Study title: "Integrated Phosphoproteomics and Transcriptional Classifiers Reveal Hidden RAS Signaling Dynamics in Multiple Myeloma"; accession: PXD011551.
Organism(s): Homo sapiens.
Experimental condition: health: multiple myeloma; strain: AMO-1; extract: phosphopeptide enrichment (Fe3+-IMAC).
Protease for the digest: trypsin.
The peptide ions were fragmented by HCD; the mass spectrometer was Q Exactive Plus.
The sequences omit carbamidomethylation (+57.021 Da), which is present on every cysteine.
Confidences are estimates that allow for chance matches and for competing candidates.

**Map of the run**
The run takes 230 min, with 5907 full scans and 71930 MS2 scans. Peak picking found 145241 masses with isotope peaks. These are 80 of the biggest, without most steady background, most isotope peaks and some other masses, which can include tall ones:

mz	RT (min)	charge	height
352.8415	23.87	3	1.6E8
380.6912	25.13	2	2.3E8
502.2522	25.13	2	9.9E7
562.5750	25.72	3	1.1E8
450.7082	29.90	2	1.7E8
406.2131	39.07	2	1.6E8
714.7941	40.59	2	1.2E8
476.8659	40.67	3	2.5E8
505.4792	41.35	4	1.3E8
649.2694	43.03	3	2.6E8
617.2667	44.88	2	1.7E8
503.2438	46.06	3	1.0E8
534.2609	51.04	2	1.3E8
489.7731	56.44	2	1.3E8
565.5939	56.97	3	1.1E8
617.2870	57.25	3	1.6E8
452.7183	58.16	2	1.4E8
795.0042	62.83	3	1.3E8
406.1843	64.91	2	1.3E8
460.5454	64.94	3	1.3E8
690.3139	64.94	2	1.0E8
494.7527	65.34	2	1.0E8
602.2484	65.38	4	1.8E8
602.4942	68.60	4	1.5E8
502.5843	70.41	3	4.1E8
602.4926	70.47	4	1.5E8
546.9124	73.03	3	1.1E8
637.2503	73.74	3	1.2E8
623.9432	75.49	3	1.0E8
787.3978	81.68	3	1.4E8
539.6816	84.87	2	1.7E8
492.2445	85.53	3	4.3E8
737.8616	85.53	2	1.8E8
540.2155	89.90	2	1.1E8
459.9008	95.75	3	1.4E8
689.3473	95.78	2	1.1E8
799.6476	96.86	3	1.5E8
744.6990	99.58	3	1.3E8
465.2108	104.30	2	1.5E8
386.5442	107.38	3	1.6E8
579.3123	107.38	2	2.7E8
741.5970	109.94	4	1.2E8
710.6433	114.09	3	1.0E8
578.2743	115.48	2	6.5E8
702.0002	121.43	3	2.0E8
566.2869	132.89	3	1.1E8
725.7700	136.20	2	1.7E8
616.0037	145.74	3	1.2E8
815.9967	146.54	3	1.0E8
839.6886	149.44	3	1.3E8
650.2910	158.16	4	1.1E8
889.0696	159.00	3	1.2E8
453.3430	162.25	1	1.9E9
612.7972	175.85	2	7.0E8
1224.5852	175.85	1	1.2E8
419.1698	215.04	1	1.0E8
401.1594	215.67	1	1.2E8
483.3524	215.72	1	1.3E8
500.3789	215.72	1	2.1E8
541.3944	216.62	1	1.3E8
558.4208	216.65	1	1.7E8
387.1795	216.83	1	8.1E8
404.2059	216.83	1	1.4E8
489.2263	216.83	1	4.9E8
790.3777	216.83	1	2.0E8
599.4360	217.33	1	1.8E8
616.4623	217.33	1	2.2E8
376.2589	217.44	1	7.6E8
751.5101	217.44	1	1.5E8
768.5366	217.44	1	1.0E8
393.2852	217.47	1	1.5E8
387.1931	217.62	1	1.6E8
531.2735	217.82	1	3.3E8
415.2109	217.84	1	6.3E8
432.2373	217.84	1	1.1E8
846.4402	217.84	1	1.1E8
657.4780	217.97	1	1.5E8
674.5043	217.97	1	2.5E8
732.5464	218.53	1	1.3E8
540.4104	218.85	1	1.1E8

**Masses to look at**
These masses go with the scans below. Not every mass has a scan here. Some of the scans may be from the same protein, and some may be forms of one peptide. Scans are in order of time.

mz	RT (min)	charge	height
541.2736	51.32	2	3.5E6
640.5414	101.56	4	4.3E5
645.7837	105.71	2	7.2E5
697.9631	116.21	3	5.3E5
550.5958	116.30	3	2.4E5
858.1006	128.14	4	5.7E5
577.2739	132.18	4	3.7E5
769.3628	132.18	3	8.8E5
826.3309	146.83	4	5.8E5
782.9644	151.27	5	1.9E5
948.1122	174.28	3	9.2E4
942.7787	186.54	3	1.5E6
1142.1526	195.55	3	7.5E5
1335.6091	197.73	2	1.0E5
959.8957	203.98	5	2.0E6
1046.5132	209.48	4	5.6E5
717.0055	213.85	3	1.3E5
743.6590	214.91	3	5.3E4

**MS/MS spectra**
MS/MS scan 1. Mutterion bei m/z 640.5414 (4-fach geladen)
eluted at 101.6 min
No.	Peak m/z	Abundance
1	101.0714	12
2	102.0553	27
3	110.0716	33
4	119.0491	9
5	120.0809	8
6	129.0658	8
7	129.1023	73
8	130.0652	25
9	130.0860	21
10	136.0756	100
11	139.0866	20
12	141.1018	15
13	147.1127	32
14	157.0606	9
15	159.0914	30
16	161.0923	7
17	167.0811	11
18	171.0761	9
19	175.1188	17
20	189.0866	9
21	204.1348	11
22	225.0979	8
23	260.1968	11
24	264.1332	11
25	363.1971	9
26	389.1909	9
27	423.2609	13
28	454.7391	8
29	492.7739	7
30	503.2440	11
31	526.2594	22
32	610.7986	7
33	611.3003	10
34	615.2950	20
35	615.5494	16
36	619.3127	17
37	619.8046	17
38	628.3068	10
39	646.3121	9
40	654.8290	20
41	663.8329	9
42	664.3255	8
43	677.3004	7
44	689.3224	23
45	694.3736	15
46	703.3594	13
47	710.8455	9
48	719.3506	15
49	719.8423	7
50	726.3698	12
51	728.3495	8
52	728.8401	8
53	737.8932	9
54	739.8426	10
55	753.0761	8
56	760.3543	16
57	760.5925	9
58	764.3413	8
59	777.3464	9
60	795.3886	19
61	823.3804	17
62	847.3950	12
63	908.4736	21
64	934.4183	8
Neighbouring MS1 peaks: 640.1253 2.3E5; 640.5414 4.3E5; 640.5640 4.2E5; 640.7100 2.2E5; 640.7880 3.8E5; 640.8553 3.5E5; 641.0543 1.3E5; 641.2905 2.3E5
Identified fragments: 101.07 -> immonium Q | 102.06 -> a1 | 110.07 -> immonium H | 129.10 -> y1-H2O | 130.09 -> y1-NH3 | 136.08 -> immonium Y | 147.11 -> y1 | 260.20 -> y2 | 389.19 -> y6-H2O^2+ | 423.26 -> y3 | 454.74 -> y7^2+ | 664.33 -> y5-NH3 | 795.39 -> y6 | 908.47 -> y7
Shortlist: {"EY(+79.97)LRQIY(+79.97)HIM(+15.99)QLNEEYLK": 0.85, "another sequence or form": 0.15}
Protein: Uncharacterized protein KIAA0825 (KIAA0825, Q8IV33)

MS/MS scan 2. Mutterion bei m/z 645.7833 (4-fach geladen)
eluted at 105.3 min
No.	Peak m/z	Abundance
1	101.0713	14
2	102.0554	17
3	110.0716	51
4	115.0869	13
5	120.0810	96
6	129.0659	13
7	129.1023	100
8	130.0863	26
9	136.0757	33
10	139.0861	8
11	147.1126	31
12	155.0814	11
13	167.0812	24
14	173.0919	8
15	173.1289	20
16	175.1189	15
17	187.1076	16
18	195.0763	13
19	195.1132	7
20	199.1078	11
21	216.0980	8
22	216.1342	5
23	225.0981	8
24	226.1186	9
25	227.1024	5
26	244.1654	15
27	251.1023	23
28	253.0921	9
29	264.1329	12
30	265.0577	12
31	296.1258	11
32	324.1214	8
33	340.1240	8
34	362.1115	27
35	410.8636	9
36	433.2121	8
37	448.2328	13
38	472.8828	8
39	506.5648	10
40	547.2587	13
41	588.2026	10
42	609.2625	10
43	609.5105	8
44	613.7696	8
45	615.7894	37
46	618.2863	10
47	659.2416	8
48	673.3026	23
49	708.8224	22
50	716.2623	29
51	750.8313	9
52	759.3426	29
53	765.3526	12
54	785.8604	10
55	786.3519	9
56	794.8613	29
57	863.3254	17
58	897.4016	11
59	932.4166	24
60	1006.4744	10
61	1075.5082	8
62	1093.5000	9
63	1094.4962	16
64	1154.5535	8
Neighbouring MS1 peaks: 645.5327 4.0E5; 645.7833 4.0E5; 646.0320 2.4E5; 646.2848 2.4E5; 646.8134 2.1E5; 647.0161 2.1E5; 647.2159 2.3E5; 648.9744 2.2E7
Identified fragments: 101.07 -> a2 | 102.06 -> immonium E | 110.07 -> immonium H | 120.08 -> immonium F | 129.07 -> b2 | 129.10 -> y1-H2O | 130.09 -> y1-NH3 | 147.11 -> y1 | 155.08 -> internal AT-H2O | 173.09 -> internal AT | 195.11 -> internal PP | 199.11 -> internal PE-CO | 216.10 -> internal SQ | 225.10 -> internal HS | 226.12 -> b3 | 227.10 -> internal PE | 253.09 -> internal DH | 265.06 -> internal PS(+79.97) | 340.12 -> internal DHS | 362.11 -> internal PPS(+79.97) | 410.86 -> y10^3+ | 472.88 -> y12^3+ | 506.56 -> y13^3+ | 547.26 -> y9^2+ | 588.20 -> internal PPS(+79.97)PE | 615.79 -> y10^2+ | 618.29 -> b7-H3PO4 | 659.24 -> internal PPS(+79.97)PEA | 673.30 -> y11^2+ | 708.82 -> y12^2+ | 716.26 -> b7 | 750.83 -> y13-NH3^2+ | 759.34 -> y13^2+ | 785.86 -> y14-H2O^2+ | 786.35 -> y14-NH3^2+ | 794.86 -> y14^2+ | 932.42 -> y17^2+ | 1006.47 -> y8 | 1075.51 -> y9-H2O | 1093.50 -> y9 | 1094.50 -> y9 iso1
Shortlist: {"GAPPS(+79.97)PEAGFATADHSSQERETEK picked at isotope +1": 0.90}
Protein: Coordinator of PRMT5 and differentiation stimulator (COPRS, Q9NQ92)

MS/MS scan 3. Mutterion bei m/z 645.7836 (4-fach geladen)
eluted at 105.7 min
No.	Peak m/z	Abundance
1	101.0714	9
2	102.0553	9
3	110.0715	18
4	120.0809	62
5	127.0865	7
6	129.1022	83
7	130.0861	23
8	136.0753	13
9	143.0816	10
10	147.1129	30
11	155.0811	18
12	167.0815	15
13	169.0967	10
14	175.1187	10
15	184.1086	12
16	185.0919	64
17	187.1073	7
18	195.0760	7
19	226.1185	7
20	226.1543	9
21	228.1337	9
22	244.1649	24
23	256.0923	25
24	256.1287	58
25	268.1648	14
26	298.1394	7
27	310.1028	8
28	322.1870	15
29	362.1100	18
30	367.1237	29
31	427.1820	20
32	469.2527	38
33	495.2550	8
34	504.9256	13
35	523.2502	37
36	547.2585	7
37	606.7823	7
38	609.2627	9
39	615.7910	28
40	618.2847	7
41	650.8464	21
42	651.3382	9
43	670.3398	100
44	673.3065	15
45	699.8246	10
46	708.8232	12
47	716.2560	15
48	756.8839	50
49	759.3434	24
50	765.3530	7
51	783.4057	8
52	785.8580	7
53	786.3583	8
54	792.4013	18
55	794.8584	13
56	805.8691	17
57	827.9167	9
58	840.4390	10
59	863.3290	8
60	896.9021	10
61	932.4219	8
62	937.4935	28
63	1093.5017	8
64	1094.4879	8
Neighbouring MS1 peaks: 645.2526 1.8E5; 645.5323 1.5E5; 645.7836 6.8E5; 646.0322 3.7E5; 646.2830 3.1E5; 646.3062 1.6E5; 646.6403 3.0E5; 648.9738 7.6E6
Identified fragments: 101.07 -> a2 | 102.06 -> immonium E | 110.07 -> immonium H | 120.08 -> immonium F | 129.10 -> y1-H2O | 130.09 -> y1-NH3 | 147.11 -> y1 | 226.12 -> b3 | 298.14 -> internal PEA | 362.11 -> internal PPS(+79.97) | 547.26 -> y9^2+ | 606.78 -> y10-H2O^2+ | 615.79 -> y10^2+ | 618.28 -> b7-H3PO4 | 673.31 -> y11^2+ | 699.82 -> y12-H2O^2+ | 708.82 -> y12^2+ | 716.26 -> b7 | 759.34 -> y13^2+ | 785.86 -> y14-H2O^2+ | 786.36 -> y14-NH3^2+ | 794.86 -> y14^2+ | 896.90 -> y16^2+ | 932.42 -> y17^2+ | 1093.50 -> y9
Shortlist: {"GAPPS(+79.97)PEAGFATADHSSQERETEK picked at isotope +1": 0.90}
Protein: Coordinator of PRMT5 and differentiation stimulator (COPRS, Q9NQ92)

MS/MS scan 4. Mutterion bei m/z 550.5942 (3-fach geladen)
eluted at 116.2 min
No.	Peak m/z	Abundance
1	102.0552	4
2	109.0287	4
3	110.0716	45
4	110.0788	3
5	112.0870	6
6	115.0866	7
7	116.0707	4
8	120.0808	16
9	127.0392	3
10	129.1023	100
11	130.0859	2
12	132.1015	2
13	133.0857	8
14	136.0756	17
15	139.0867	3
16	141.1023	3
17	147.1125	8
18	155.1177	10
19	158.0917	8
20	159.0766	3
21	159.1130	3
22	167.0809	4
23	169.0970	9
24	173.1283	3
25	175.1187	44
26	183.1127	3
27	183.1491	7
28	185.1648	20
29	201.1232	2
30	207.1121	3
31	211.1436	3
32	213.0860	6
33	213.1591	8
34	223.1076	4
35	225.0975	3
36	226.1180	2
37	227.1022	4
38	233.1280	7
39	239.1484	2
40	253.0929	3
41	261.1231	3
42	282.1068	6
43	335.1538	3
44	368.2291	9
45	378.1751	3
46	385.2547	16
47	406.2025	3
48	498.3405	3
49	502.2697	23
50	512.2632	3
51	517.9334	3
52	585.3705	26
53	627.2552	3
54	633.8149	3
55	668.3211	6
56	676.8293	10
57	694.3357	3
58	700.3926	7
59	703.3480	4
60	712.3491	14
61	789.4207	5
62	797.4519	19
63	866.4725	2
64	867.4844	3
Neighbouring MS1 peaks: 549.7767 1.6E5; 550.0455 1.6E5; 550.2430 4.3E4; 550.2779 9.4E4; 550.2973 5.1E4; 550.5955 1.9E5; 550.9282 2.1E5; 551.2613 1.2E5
Identified fragments: 110.07 -> immonium H | 112.09 -> immonium R-NH3 | 120.08 -> immonium F | 158.09 -> y1-NH3 | 159.08 -> internal AS | 173.13 -> internal SL-CO | 175.12 -> y1 | 183.11 -> b2-NH3 | 183.15 -> internal LP-CO | 201.12 -> internal SL | 211.14 -> internal LP | 213.09 -> internal PD | 225.10 -> internal DH-CO | 253.09 -> internal DH | 335.15 -> b6-NH3^2+ | 368.23 -> y3-NH3 | 378.18 -> b7-H3PO4^2+ | 385.25 -> y3 | 498.34 -> y4 | 502.27 -> y9-H3PO4^2+ | 517.93 -> prec-H3PO4^3+ | 585.37 -> y5 | 668.32 -> b6-H2O | 676.83 -> y12-H3PO4^2+ | 700.39 -> y6 | 712.35 -> y13-H3PO4^2+ | 797.45 -> y7 | 866.47 -> y8-H3PO4
Shortlist: {"KASFDHS(+79.97)PDSLPLR": 0.98}
Protein: Lysine-specific histone demethylase 2 (KDM1B, Q8NB78)

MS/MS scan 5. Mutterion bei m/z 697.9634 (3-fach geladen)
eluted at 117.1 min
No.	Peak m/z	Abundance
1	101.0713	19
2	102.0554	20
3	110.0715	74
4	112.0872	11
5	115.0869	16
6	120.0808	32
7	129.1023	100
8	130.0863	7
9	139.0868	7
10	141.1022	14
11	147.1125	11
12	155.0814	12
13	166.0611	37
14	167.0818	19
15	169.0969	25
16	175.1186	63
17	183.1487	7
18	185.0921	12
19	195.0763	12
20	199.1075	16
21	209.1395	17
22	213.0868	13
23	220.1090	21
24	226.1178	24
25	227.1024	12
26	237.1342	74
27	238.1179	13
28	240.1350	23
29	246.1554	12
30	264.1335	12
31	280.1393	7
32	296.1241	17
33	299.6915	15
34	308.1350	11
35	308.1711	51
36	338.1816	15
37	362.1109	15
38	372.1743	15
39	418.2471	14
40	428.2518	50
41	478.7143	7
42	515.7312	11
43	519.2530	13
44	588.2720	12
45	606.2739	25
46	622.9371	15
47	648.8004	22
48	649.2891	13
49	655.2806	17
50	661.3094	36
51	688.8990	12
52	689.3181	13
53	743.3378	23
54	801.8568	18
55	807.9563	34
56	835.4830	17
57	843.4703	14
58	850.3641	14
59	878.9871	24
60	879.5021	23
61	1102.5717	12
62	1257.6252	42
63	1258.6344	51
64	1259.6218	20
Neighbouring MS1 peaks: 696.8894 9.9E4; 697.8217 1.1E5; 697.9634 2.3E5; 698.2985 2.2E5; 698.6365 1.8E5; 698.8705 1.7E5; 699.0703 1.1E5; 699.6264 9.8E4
Identified fragments: 101.07 -> a2 | 102.06 -> immonium E | 110.07 -> immonium H | 112.09 -> immonium R-NH3 | 120.08 -> immonium F | 175.12 -> y1 | 226.12 -> b3 | 362.11 -> internal PPS(+79.97) | 372.17 -> y6^2+ | 515.73 -> y9^2+ | 519.25 -> y4 | 588.27 -> y5-H2O | 606.27 -> y5 | 689.32 -> b8-H3PO4 | 743.34 -> y6 | 801.86 -> y15^2+
Shortlist: {"GAPPS(+79.97)PEAGFATADHSSQER": 0.90}
Protein: Coordinator of PRMT5 and differentiation stimulator (COPRS, Q9NQ92)

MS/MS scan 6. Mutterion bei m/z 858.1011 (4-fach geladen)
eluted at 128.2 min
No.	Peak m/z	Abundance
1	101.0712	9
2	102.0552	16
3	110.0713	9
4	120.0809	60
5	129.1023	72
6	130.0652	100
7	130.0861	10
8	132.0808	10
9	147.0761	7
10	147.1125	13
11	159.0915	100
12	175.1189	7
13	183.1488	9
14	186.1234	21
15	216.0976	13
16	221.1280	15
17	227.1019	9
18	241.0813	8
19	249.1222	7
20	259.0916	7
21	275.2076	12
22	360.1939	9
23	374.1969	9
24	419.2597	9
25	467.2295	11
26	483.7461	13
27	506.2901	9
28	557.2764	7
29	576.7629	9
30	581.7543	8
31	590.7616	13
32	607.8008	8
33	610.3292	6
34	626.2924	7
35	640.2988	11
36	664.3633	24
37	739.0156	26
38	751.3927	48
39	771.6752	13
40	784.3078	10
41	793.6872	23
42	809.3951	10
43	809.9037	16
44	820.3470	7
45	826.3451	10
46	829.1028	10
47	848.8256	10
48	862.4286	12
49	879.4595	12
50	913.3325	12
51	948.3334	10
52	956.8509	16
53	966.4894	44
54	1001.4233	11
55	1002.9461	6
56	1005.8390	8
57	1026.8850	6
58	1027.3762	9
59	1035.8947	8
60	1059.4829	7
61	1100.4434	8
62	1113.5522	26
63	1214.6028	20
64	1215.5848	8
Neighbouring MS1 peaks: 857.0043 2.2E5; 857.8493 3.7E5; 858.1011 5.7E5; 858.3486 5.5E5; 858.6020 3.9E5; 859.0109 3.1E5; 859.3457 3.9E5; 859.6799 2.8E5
Identified fragments: 101.07 -> immonium Q | 102.06 -> immonium E | 110.07 -> immonium H | 120.08 -> immonium F | 129.10 -> y1-H2O | 130.09 -> y1-NH3 | 147.08 -> a2 | 147.11 -> y1 | 159.09 -> immonium W | 186.12 -> internal GK | 216.10 -> internal SQ | 221.13 -> internal TF-CO | 241.08 -> internal EE-H2O | 249.12 -> internal TF | 259.09 -> internal EE | 275.21 -> y2 | 360.19 -> b4 | 419.26 -> y4 | 483.75 -> y10^2+ | 506.29 -> y5 | 557.28 -> y11^2+ | 607.80 -> y12^2+ | 664.36 -> y7 | 751.39 -> y8 | 820.35 -> b9 | 862.43 -> y9-NH3 | 879.46 -> y9 | 966.49 -> y10 | 1005.84 -> b18-H2O^2+ | 1113.55 -> y11 | 1214.60 -> y12
Shortlist: {"SSGKGNSSDHEGCWNEES(+79.97)WTFSQSGTSGSKK picked at isotope +1": 0.45, "SSGKGNS(+79.97)SDHEGCWNEESWTFSQSGTSGSKK picked at isotope +1": 0.15, "SSGKGNSS(+79.97)DHEGCWNEESWTFSQSGTSGSKK picked at isotope +1": 0.10, "SS(+79.97)GKGNSSDHEGCWNEESWTFSQSGTSGSKK picked at isotope +1": 0.10, "another sequence or form": 0.20}
The site of the modification is ambiguous.
Protein: HMG box transcription factor BBX (BBX, Q8WY36), if the peptide is right

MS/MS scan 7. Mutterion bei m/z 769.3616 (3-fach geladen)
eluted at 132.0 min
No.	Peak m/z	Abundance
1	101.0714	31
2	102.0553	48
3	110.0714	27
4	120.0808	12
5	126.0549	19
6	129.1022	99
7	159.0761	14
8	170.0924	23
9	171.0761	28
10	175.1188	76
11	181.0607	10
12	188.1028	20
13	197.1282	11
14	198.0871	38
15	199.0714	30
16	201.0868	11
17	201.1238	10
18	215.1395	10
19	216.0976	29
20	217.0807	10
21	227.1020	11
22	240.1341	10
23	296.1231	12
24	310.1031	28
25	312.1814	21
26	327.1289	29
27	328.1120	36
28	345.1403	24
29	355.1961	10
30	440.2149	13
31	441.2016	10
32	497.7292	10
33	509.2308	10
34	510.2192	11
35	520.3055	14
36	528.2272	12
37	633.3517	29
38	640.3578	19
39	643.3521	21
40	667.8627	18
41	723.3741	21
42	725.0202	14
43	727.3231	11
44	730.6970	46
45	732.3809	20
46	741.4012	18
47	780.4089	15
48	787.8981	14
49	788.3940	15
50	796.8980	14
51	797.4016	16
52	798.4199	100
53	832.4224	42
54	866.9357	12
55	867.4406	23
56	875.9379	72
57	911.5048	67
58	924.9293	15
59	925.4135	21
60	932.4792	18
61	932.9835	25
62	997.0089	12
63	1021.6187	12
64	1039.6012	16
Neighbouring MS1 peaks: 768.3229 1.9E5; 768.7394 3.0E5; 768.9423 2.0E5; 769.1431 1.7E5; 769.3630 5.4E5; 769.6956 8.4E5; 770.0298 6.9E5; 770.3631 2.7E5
Identified fragments: 101.07 -> a1 | 102.06 -> immonium E | 110.07 -> immonium H | 159.08 -> internal SA | 175.12 -> y1 | 188.10 -> a2 | 198.09 -> b2-H2O | 199.07 -> b2-NH3 | 201.09 -> internal AE | 201.12 -> internal LS | 216.10 -> b2 | 217.08 -> internal SE | 227.10 -> internal PE | 312.18 -> y2 | 327.13 -> b3-H2O | 328.11 -> b3-NH3 | 345.14 -> b3 | 355.20 -> internal PEK | 440.21 -> b4-H2O | 441.20 -> b4-NH3 | 520.31 -> y9^2+ | 528.23 -> b5-NH3 | 633.35 -> y11^2+ | 640.36 -> y5 | 667.86 -> y12-H3PO4^2+ | 727.32 -> b7-H2O | 732.38 -> y13-H3PO4^2+ | 741.40 -> y6 | 780.41 -> y7-H2O | 796.90 -> y14-H3PO4^2+ | 797.40 -> y14-H3PO4^2+ iso1 | 798.42 -> y7 | 832.42 -> y15-H3PO4^2+ | 875.94 -> y16-H3PO4^2+ | 911.50 -> y8 | 924.93 -> y16^2+ | 932.48 -> y17-H3PO4^2+ | 932.98 -> y17-H3PO4^2+ iso1 | 997.01 -> y18-H3PO4^2+ | 1039.60 -> y9
Shortlist: {"QSELSAEES(+79.97)PEKLGTSQLHR": 0.99}
Protein: Coiled-coil domain-containing protein 93 (CCDC93, Q567U6)

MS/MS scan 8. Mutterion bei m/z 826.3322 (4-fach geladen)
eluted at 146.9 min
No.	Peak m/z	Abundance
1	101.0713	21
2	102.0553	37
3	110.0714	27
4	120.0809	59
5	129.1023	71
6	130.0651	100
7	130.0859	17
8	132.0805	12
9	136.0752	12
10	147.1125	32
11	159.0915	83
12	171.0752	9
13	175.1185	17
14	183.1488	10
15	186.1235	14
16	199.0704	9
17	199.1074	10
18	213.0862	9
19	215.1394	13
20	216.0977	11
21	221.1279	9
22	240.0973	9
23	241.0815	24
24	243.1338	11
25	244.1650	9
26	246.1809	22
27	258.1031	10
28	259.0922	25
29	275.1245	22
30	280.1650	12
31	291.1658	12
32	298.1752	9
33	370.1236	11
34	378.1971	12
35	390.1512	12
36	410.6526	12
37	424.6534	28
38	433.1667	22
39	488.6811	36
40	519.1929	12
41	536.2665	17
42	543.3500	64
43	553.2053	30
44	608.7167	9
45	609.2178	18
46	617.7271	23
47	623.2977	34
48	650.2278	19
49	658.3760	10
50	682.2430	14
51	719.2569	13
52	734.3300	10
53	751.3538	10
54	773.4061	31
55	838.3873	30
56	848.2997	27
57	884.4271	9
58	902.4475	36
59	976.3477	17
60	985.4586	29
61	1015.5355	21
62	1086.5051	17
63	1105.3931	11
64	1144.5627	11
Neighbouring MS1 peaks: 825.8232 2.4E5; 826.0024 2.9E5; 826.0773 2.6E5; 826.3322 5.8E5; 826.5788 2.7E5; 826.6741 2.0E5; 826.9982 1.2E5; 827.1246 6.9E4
Identified fragments: 101.07 -> immonium Q | 102.06 -> immonium E | 110.07 -> immonium H | 120.08 -> immonium F | 129.10 -> y1-H2O | 130.09 -> y1-NH3 | 147.11 -> y1 | 159.09 -> immonium W | 291.17 -> y3 | 378.20 -> y4 | 536.27 -> y6 | 623.30 -> y7 | 734.33 -> y8-NH3 | 751.35 -> y8 | 838.39 -> y9 | 985.46 -> y10 | 1086.51 -> y11
Shortlist: {"S(+79.97)SGKGNSSDHEGCWNEESWTFSQSGTSGSK picked at isotope +2": 0.35, "SSGKGNS(+79.97)SDHEGCWNEESWTFSQSGTSGSK picked at isotope +2": 0.20, "SS(+79.97)GKGNSSDHEGCWNEESWTFSQSGTSGSK picked at isotope +2": 0.15, "SSGKGNSS(+79.97)DHEGCWNEESWTFSQSGTSGSK picked at isotope +2": 0.15, "another sequence or form": 0.15}
The site of the modification is ambiguous.
Protein: HMG box transcription factor BBX (BBX, Q8WY36)

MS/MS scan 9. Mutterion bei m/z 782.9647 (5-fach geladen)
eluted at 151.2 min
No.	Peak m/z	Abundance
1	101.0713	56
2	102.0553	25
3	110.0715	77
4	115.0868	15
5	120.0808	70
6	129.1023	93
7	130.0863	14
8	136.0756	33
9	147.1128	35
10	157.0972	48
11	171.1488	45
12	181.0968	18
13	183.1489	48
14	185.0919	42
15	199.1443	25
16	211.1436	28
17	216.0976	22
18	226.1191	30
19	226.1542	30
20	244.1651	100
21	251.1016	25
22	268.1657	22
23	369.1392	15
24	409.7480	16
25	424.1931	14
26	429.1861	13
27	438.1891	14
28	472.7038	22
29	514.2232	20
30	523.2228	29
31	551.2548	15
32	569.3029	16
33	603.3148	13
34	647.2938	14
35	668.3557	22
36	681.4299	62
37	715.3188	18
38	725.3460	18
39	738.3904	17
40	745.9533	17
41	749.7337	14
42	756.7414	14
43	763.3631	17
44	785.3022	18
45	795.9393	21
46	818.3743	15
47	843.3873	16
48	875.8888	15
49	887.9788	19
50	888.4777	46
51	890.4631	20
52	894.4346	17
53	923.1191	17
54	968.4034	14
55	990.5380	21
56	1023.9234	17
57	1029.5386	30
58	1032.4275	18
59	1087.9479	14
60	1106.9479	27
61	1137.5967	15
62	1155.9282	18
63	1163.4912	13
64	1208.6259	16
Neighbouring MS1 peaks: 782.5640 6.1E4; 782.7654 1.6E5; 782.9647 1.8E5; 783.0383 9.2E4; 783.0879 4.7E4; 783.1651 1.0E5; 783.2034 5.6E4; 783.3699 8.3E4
Identified fragments: 101.07 -> immonium Q | 110.07 -> immonium H | 120.08 -> immonium F | 129.10 -> y1-H2O | 130.09 -> y1-NH3 | 147.11 -> y1 | 157.10 -> a2 | 185.09 -> b2 | 226.15 -> y2-H2O | 244.17 -> y2 | 409.75 -> y7^2+ | 429.19 -> b8-H3PO4^2+ | 472.70 -> b9-H3PO4^2+ | 514.22 -> b5 | 523.22 -> b10-H3PO4^2+ | 569.30 -> y10^2+ | 681.43 -> y6 | 795.94 -> y15^2+ | 887.98 -> y17^2+ | 888.48 -> y17^2+ iso1 | 990.54 -> y9 | 1137.60 -> y10
Shortlist: {"SPQNSHS(+79.97)HSTPSSSVRPNS(+79.97)PSPTALAFGDHPIVQPK picked at isotope +2": 0.15, "SPQNSHSHS(+79.97)TPSSSVRPNS(+79.97)PSPTALAFGDHPIVQPK picked at isotope +2": 0.10, "SPQNSHSHST(+79.97)PSSSVRPNS(+79.97)PSPTALAFGDHPIVQPK picked at isotope +2": 0.10, "SPQNS(+79.97)HSHSTPSSSVRPNS(+79.97)PSPTALAFGDHPIVQPK picked at isotope +2": 0.05, "another sequence or form": 0.60}
The site of the modification is ambiguous.
Protein: Serine/threonine-protein kinase tousled-like 1 (TLK1, Q9UKI8), if the peptide is right

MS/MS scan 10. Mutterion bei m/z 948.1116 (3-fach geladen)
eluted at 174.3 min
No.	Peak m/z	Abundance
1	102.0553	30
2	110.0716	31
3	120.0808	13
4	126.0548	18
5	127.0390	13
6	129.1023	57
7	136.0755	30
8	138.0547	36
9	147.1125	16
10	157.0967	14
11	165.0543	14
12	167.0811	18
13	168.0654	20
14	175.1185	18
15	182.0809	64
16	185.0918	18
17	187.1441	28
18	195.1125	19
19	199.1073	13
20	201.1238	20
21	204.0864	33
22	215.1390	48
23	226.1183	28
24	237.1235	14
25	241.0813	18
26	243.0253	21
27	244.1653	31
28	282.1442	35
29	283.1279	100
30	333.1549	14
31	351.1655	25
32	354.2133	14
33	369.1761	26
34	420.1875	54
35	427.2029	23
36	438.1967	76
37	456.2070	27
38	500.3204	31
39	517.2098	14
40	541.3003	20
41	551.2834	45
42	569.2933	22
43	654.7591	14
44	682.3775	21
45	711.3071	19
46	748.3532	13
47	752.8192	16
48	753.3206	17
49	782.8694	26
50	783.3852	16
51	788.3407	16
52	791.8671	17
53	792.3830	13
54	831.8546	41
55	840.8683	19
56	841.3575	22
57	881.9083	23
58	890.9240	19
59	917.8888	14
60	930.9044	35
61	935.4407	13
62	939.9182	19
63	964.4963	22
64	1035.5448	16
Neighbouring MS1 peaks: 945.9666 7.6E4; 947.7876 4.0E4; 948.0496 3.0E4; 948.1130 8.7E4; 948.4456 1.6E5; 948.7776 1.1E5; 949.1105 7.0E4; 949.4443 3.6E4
Identified fragments: 110.07 -> immonium H | 136.08 -> immonium Y | 182.08 -> y1 | 282.14 -> internal PPS | 283.13 -> y2 | 369.18 -> internal PPSS | 427.20 -> b4-H3PO4 | 456.21 -> internal PPSSS | 517.21 -> b9^2+ | 569.29 -> internal PPSSSI | 654.76 -> b12^2+ | 711.31 -> b13^2+ | 748.35 -> b15-H3PO4^2+ | 752.82 -> b14-H2O^2+ | 753.32 -> b14-NH3^2+ | 788.34 -> b15-H2O^2+ | 791.87 -> b16-H3PO4^2+ | 831.85 -> b16-H2O^2+ | 840.87 -> b16^2+ | 890.92 -> b18-H3PO4^2+ | 930.90 -> b18-H2O^2+ | 935.44 -> b9-H3PO4 | 939.92 -> b18^2+ | 964.50 -> y9
Shortlist: {"RSNS(+79.97)SGNLHM(+15.99)AGLTASPTPPSSSIITY": 0.35, "RS(+79.97)NSSGNLHM(+15.99)AGLTASPTPPSSSIITY": 0.35, "RSNSS(+79.97)GNLHM(+15.99)AGLTASPTPPSSSIITY": 0.20}
The site of the modification is ambiguous.
Protein: Serine/threonine-protein kinase tousled-like 1 (TLK1, Q9UKI8)

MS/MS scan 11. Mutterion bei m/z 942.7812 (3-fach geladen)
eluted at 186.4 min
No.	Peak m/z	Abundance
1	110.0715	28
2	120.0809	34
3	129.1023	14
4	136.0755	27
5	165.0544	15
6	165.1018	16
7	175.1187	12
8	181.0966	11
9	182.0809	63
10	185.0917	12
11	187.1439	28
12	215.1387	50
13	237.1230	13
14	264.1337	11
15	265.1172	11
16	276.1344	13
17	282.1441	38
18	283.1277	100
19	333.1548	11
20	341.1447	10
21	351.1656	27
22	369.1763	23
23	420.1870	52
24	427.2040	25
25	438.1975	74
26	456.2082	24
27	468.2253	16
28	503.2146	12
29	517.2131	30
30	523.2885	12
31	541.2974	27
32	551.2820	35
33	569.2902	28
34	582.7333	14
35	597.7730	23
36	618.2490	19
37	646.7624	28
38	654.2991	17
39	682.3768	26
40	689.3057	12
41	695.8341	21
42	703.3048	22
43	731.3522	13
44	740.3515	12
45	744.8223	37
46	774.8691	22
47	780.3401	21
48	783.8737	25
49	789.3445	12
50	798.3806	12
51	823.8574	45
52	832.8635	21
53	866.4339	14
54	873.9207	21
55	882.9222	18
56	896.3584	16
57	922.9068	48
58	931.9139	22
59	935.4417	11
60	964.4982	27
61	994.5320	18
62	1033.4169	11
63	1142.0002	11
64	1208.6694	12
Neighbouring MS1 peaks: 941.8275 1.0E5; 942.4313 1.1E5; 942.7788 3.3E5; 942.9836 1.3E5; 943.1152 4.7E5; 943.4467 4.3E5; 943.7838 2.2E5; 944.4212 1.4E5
Identified fragments: 110.07 -> immonium H | 136.08 -> immonium Y | 182.08 -> y1 | 185.09 -> internal SP | 187.14 -> internal LT-CO | 215.14 -> internal LT | 264.13 -> internal PPS-H2O | 265.12 -> y2-H2O | 282.14 -> internal PPS | 283.13 -> y2 | 369.18 -> internal PPSS | 427.20 -> b4-H3PO4 | 456.21 -> internal PPSSS | 468.23 -> b9-H3PO4^2+ | 517.21 -> b9^2+ | 569.29 -> internal PPSSSI | 582.73 -> b10^2+ | 597.77 -> b12-H3PO4^2+ | 618.25 -> b11^2+ | 646.76 -> b12^2+ | 703.30 -> b13^2+ | 740.35 -> b15-H3PO4^2+ | 744.82 -> b14-H2O^2+ | 780.34 -> b15-H2O^2+ | 783.87 -> b16-H3PO4^2+ | 789.34 -> b15^2+ | 798.38 -> b8-H3PO4 | 823.86 -> b16-H2O^2+ | 832.86 -> b16^2+ | 882.92 -> b18-H3PO4^2+ | 896.36 -> b8 | 922.91 -> b18-H2O^2+ | 931.91 -> b18^2+ | 935.44 -> b9-H3PO4 | 964.50 -> y9 | 1033.42 -> b9
Shortlist: {"RSNS(+79.97)SGNLHMAGLTASPTPPSSSIITY": 0.40, "RS(+79.97)NSSGNLHMAGLTASPTPPSSSIITY": 0.35, "RSNSS(+79.97)GNLHMAGLTASPTPPSSSIITY": 0.15}
The site of the modification is ambiguous.
Protein: Serine/threonine-protein kinase tousled-like 1 (TLK1, Q9UKI8)

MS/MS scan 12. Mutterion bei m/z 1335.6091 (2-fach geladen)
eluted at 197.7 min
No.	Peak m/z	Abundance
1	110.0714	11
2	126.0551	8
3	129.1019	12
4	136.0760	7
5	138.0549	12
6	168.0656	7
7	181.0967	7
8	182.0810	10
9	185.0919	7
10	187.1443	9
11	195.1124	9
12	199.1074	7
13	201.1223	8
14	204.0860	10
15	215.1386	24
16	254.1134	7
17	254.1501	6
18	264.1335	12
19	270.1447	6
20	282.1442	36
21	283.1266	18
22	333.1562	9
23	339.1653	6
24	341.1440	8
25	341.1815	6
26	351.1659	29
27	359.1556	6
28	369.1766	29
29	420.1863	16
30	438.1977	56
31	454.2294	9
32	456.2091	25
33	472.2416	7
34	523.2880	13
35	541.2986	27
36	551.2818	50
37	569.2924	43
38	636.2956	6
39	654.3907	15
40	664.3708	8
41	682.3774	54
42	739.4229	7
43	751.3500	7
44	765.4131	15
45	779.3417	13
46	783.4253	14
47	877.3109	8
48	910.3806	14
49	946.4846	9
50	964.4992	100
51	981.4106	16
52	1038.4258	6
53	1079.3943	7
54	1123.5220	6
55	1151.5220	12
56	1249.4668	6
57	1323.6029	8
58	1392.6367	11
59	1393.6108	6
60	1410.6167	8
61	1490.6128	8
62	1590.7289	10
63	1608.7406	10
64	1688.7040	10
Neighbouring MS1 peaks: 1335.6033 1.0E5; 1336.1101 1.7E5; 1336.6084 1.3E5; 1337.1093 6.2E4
Identified fragments: 110.07 -> immonium H | 136.08 -> immonium Y | 182.08 -> y1 | 264.13 -> internal PPS-H2O | 282.14 -> internal PPS | 283.13 -> y2 | 359.16 -> internal PSSS | 369.18 -> internal PPSS | 456.21 -> internal PPSSS | 472.24 -> internal PSSSI | 569.29 -> internal PPSSSI | 779.34 -> b8-H3PO4 | 877.31 -> b8 | 910.38 -> b9-H3PO4 | 946.48 -> y9-H2O | 964.50 -> y9 | 981.41 -> b10-H3PO4 | 1038.43 -> b11-H3PO4 | 1079.39 -> b10 | 1151.52 -> b12-H3PO4 | 1323.60 -> b14-H3PO4 | 1410.62 -> b15-H3PO4 | 1490.61 -> b15-H2O | 1608.74 -> b17-H3PO4 | 1688.70 -> b17-H2O
Shortlist: {"S(+79.97)NSSGNLHMAGLTASPTPPSSSIITY": 0.65, "SNSS(+79.97)GNLHMAGLTASPTPPSSSIITY": 0.15, "SNS(+79.97)SGNLHMAGLTASPTPPSSSIITY": 0.10}
The site of the modification is ambiguous.
Protein: Serine/threonine-protein kinase tousled-like 1 (TLK1, Q9UKI8)

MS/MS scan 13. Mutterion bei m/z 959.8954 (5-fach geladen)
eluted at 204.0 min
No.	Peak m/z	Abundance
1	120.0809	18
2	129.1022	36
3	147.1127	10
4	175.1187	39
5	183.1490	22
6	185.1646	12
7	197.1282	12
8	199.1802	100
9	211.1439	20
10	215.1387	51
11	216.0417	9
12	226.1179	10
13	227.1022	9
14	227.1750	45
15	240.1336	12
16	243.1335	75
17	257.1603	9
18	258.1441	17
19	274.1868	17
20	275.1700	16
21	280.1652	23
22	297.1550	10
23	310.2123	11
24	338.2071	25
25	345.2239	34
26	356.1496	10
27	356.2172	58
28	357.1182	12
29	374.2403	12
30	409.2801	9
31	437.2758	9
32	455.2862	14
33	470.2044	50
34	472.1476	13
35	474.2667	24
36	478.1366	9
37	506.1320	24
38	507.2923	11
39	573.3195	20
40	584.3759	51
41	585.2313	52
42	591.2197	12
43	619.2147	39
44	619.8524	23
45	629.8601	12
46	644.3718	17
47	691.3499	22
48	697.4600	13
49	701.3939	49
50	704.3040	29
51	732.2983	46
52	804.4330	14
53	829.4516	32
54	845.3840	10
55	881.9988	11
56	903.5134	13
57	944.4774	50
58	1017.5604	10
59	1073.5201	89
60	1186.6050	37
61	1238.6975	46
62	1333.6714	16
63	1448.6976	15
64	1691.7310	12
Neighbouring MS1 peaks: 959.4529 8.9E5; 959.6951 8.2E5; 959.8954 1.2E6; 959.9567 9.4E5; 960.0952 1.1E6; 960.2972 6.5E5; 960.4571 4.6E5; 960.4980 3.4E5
Identified fragments: none made
Shortlist: unassigned

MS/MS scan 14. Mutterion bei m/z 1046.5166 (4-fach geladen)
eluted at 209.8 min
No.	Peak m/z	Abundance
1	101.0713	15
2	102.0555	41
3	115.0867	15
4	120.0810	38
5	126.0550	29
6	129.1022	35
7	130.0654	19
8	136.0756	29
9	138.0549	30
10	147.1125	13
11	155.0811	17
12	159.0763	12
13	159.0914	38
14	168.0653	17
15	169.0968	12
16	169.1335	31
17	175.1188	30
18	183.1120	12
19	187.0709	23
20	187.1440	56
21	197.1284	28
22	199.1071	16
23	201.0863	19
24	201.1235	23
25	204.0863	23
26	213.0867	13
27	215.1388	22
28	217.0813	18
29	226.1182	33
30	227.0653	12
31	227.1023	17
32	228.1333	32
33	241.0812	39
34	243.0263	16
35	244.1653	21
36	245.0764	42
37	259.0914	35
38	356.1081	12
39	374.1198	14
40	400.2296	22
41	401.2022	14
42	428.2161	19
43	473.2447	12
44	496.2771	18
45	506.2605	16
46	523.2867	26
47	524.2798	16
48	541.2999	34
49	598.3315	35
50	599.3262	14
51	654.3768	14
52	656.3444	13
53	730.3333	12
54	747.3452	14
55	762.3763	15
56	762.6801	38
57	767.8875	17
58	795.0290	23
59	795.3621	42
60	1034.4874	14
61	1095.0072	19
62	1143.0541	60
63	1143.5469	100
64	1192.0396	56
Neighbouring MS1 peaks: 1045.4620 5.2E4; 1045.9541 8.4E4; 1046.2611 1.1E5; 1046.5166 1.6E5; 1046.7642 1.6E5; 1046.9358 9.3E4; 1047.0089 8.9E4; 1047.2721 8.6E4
Identified fragments: 101.07 -> immonium Q | 102.06 -> a1 | 159.09 -> immonium W | 175.12 -> y1 | 201.09 -> b2 | 400.23 -> y3 | 428.22 -> b4 | 506.26 -> internal PPPVD | 523.29 -> b5-H2O | 524.28 -> b5-NH3 | 541.30 -> b5 | 598.33 -> y5 | 654.38 -> b6 | 730.33 -> y19^3+ | 762.68 -> y20^3+ | 795.03 -> y21^3+ | 795.36 -> y21^3+ iso1 | 1143.05 -> y21-H3PO4^2+ | 1143.55 -> y21-H3PO4^2+ iso1 | 1192.04 -> y21^2+
Shortlist: {"EALNIIGDISTSTVSTPVPPPVDDTWLQSASSHS(+79.97)PTPQR picked at isotope +2": 0.15, "EALNIIGDISTSTVSTPVPPPVDDTWLQS(+79.97)ASSHSPTPQR picked at isotope +2": 0.10, "EALNIIGDISTSTVSTPVPPPVDDT(+79.97)WLQSASSHSPTPQR picked at isotope +2": 0.05, "EALNIIGDISTSTVSTPVPPPVDDTWLQSAS(+79.97)SHSPTPQR picked at isotope +2": 0.05, "another sequence or form": 0.65}
The site of the modification is ambiguous.
Protein: Dynamin-2 (DNM2, P50570), if the peptide is right

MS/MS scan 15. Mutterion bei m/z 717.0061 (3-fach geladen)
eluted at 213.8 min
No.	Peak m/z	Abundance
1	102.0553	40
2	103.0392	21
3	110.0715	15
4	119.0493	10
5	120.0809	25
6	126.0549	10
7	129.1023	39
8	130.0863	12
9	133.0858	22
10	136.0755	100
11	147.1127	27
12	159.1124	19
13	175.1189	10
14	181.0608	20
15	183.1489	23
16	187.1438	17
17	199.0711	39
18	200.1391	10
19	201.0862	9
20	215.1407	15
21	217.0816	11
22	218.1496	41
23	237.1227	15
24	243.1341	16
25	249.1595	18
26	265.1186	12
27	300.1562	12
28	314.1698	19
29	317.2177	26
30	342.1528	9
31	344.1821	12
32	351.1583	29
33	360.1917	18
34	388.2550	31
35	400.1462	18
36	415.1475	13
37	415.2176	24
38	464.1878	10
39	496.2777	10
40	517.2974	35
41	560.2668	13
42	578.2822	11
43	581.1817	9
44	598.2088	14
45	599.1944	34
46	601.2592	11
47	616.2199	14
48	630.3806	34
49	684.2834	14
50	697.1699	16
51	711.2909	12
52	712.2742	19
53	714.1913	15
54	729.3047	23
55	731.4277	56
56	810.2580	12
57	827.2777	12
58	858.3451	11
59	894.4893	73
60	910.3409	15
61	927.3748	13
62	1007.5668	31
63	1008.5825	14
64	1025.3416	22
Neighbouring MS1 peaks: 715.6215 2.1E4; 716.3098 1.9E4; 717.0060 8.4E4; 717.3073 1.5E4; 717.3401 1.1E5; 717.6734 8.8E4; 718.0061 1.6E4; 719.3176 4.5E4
Identified fragments: 102.06 -> immonium E | 129.10 -> y1-H2O | 130.09 -> y1-NH3 | 136.08 -> immonium Y | 147.11 -> y1 | 159.11 -> y3^2+ | 199.07 -> b2-NH3 | 200.14 -> y2-H2O | 201.09 -> internal EA | 217.08 -> internal SE | 218.15 -> y2 | 237.12 -> internal YT-CO | 243.13 -> internal IE | 265.12 -> internal YT | 300.16 -> internal EAV | 314.17 -> internal IEA | 317.22 -> y3 | 344.18 -> internal TIE | 388.26 -> y4 | 415.15 -> b4-NH3 | 415.22 -> internal TIEA | 517.30 -> y5 | 616.22 -> b6-H3PO4 | 630.38 -> y6 | 697.17 -> b6-NH3 | 714.19 -> b6 | 729.30 -> b7-H3PO4 | 731.43 -> y7 | 810.26 -> b7-NH3 | 827.28 -> b7 | 858.35 -> b8-H3PO4 | 894.49 -> y8 | 1007.57 -> y9 | 1025.34 -> b9-H2O
Shortlist: {"QSSES(+79.97)DIESVIYTIEAVAK": 0.70, "QSS(+79.97)ESDIESVIYTIEAVAK": 0.20, "QS(+79.97)SESDIESVIYTIEAVAK": 0.05}
The site of the modification is ambiguous.
Protein: HMG box transcription factor BBX (BBX, Q8WY36)

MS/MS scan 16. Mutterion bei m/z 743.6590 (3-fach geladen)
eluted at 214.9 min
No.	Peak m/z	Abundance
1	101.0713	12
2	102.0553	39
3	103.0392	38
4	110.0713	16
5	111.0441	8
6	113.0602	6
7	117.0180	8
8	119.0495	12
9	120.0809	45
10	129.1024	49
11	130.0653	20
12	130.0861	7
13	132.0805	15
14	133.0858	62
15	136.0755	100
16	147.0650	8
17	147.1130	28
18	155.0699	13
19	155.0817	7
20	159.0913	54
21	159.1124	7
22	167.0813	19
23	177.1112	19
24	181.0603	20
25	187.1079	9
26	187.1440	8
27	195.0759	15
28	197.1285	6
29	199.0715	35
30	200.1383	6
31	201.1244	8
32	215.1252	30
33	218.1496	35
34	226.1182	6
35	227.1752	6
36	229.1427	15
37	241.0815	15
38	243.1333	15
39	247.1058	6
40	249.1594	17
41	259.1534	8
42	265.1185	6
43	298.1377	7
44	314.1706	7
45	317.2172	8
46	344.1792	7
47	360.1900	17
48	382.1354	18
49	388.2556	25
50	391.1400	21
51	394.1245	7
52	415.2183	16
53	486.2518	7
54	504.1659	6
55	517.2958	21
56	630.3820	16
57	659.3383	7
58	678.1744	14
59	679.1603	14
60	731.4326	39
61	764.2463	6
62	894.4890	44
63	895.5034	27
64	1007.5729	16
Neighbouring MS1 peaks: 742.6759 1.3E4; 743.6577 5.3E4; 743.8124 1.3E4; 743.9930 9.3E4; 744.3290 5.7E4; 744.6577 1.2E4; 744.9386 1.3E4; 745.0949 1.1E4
Identified fragments: 101.07 -> a1 | 102.06 -> immonium E | 129.10 -> y1-H2O | 130.09 -> y1-NH3 | 136.08 -> immonium Y | 147.11 -> y1 | 159.11 -> y3^2+ | 199.07 -> b2-NH3 | 200.14 -> y2-H2O | 201.12 -> y2-NH3 | 218.15 -> y2 | 259.15 -> y5^2+ | 314.17 -> internal IEA | 317.22 -> y3 | 344.18 -> internal TIE | 388.26 -> y4 | 415.22 -> internal TIEA | 517.30 -> y5 | 630.38 -> y6 | 731.43 -> y7 | 894.49 -> y8 | 1007.57 -> y9
Shortlist: {"QSSES(+79.97)DIES(+79.97)VIYTIEAVAK": 0.35, "QSS(+79.97)ESDIES(+79.97)VIYTIEAVAK": 0.30, "QSS(+79.97)ES(+79.97)DIESVIYTIEAVAK": 0.15, "QS(+79.97)SESDIES(+79.97)VIYTIEAVAK": 0.10}
The site of the modification is ambiguous.
Protein: HMG box transcription factor BBX (BBX, Q8WY36)

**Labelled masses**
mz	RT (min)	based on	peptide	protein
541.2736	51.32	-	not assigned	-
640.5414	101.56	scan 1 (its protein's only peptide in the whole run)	EY(+79.97)LRQIY(+79.97)HIM(+15.99)QLNEEYLK	KIAA0825 (rests on one peptide)
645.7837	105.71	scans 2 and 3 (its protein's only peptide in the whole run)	GAPPS(+79.97)PEAGFATADHSSQERETEK picked at isotope +1	COPRS (rests on one peptide)
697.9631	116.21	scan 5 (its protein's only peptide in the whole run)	GAPPS(+79.97)PEAGFATADHSSQER	COPRS (rests on one peptide)
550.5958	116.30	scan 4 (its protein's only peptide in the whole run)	KASFDHS(+79.97)PDSLPLR	KDM1B (rests on one peptide)
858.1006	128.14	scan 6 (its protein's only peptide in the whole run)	SSGKGNSSDHEGCWNEES(+79.97)WTFSQSGTSGSKK picked at isotope +1 (only a guess)	BBX, if the peptide is right (rests on one peptide)
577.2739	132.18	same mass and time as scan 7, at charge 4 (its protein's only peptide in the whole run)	QSELSAEES(+79.97)PEKLGTSQLHR	CCDC93 (rests on one peptide)
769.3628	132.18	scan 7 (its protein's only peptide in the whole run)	QSELSAEES(+79.97)PEKLGTSQLHR	CCDC93 (rests on one peptide)
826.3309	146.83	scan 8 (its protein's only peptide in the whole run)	S(+79.97)SGKGNSSDHEGCWNEESWTFSQSGTSGSK picked at isotope +2 (site uncertain)	BBX (rests on one peptide)
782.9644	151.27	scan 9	SPQNSHS(+79.97)HSTPSSSVRPNS(+79.97)PSPTALAFGDHPIVQPK picked at isotope +2 (only a guess)	TLK1, if the peptide is right
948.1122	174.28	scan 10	RSNS(+79.97)SGNLHM(+15.99)AGLTASPTPPSSSIITY (site uncertain)	TLK1
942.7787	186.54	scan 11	RSNS(+79.97)SGNLHMAGLTASPTPPSSSIITY (site uncertain)	TLK1
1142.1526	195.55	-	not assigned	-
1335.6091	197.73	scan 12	S(+79.97)NSSGNLHMAGLTASPTPPSSSIITY (site uncertain)	TLK1
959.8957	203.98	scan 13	not assigned	-
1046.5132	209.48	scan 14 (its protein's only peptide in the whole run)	EALNIIGDISTSTVSTPVPPPVDDTWLQSASSHS(+79.97)PTPQR picked at isotope +2 (only a guess)	DNM2, if the peptide is right (rests on one peptide)
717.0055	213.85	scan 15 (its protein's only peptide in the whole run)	QSSES(+79.97)DIESVIYTIEAVAK (site uncertain)	BBX (rests on one peptide)
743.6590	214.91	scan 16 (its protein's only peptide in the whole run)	QSSES(+79.97)DIES(+79.97)VIYTIEAVAK (site uncertain)	BBX (rests on one peptide)

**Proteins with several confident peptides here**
- Scans 2, 3 and 5: 2 peptides of Coordinator of PRMT5 and differentiation stimulator (COPRS, Q9NQ92). These scans cover residues 27-50 of its 184 residues.
- Scans 8, 15 and 16: 2 peptides of HMG box transcription factor BBX (BBX, Q8WY36). These scans cover residues 477-495 and 642-671 of its 941 residues. Scan 6 may belong here too.
- Scans 10, 11 and 12: 2 peptides of Serine/threonine-protein kinase tousled-like 1 (TLK1, Q9UKI8). These scans cover residues 740-766 of its 766 residues. Scan 9 may belong here too.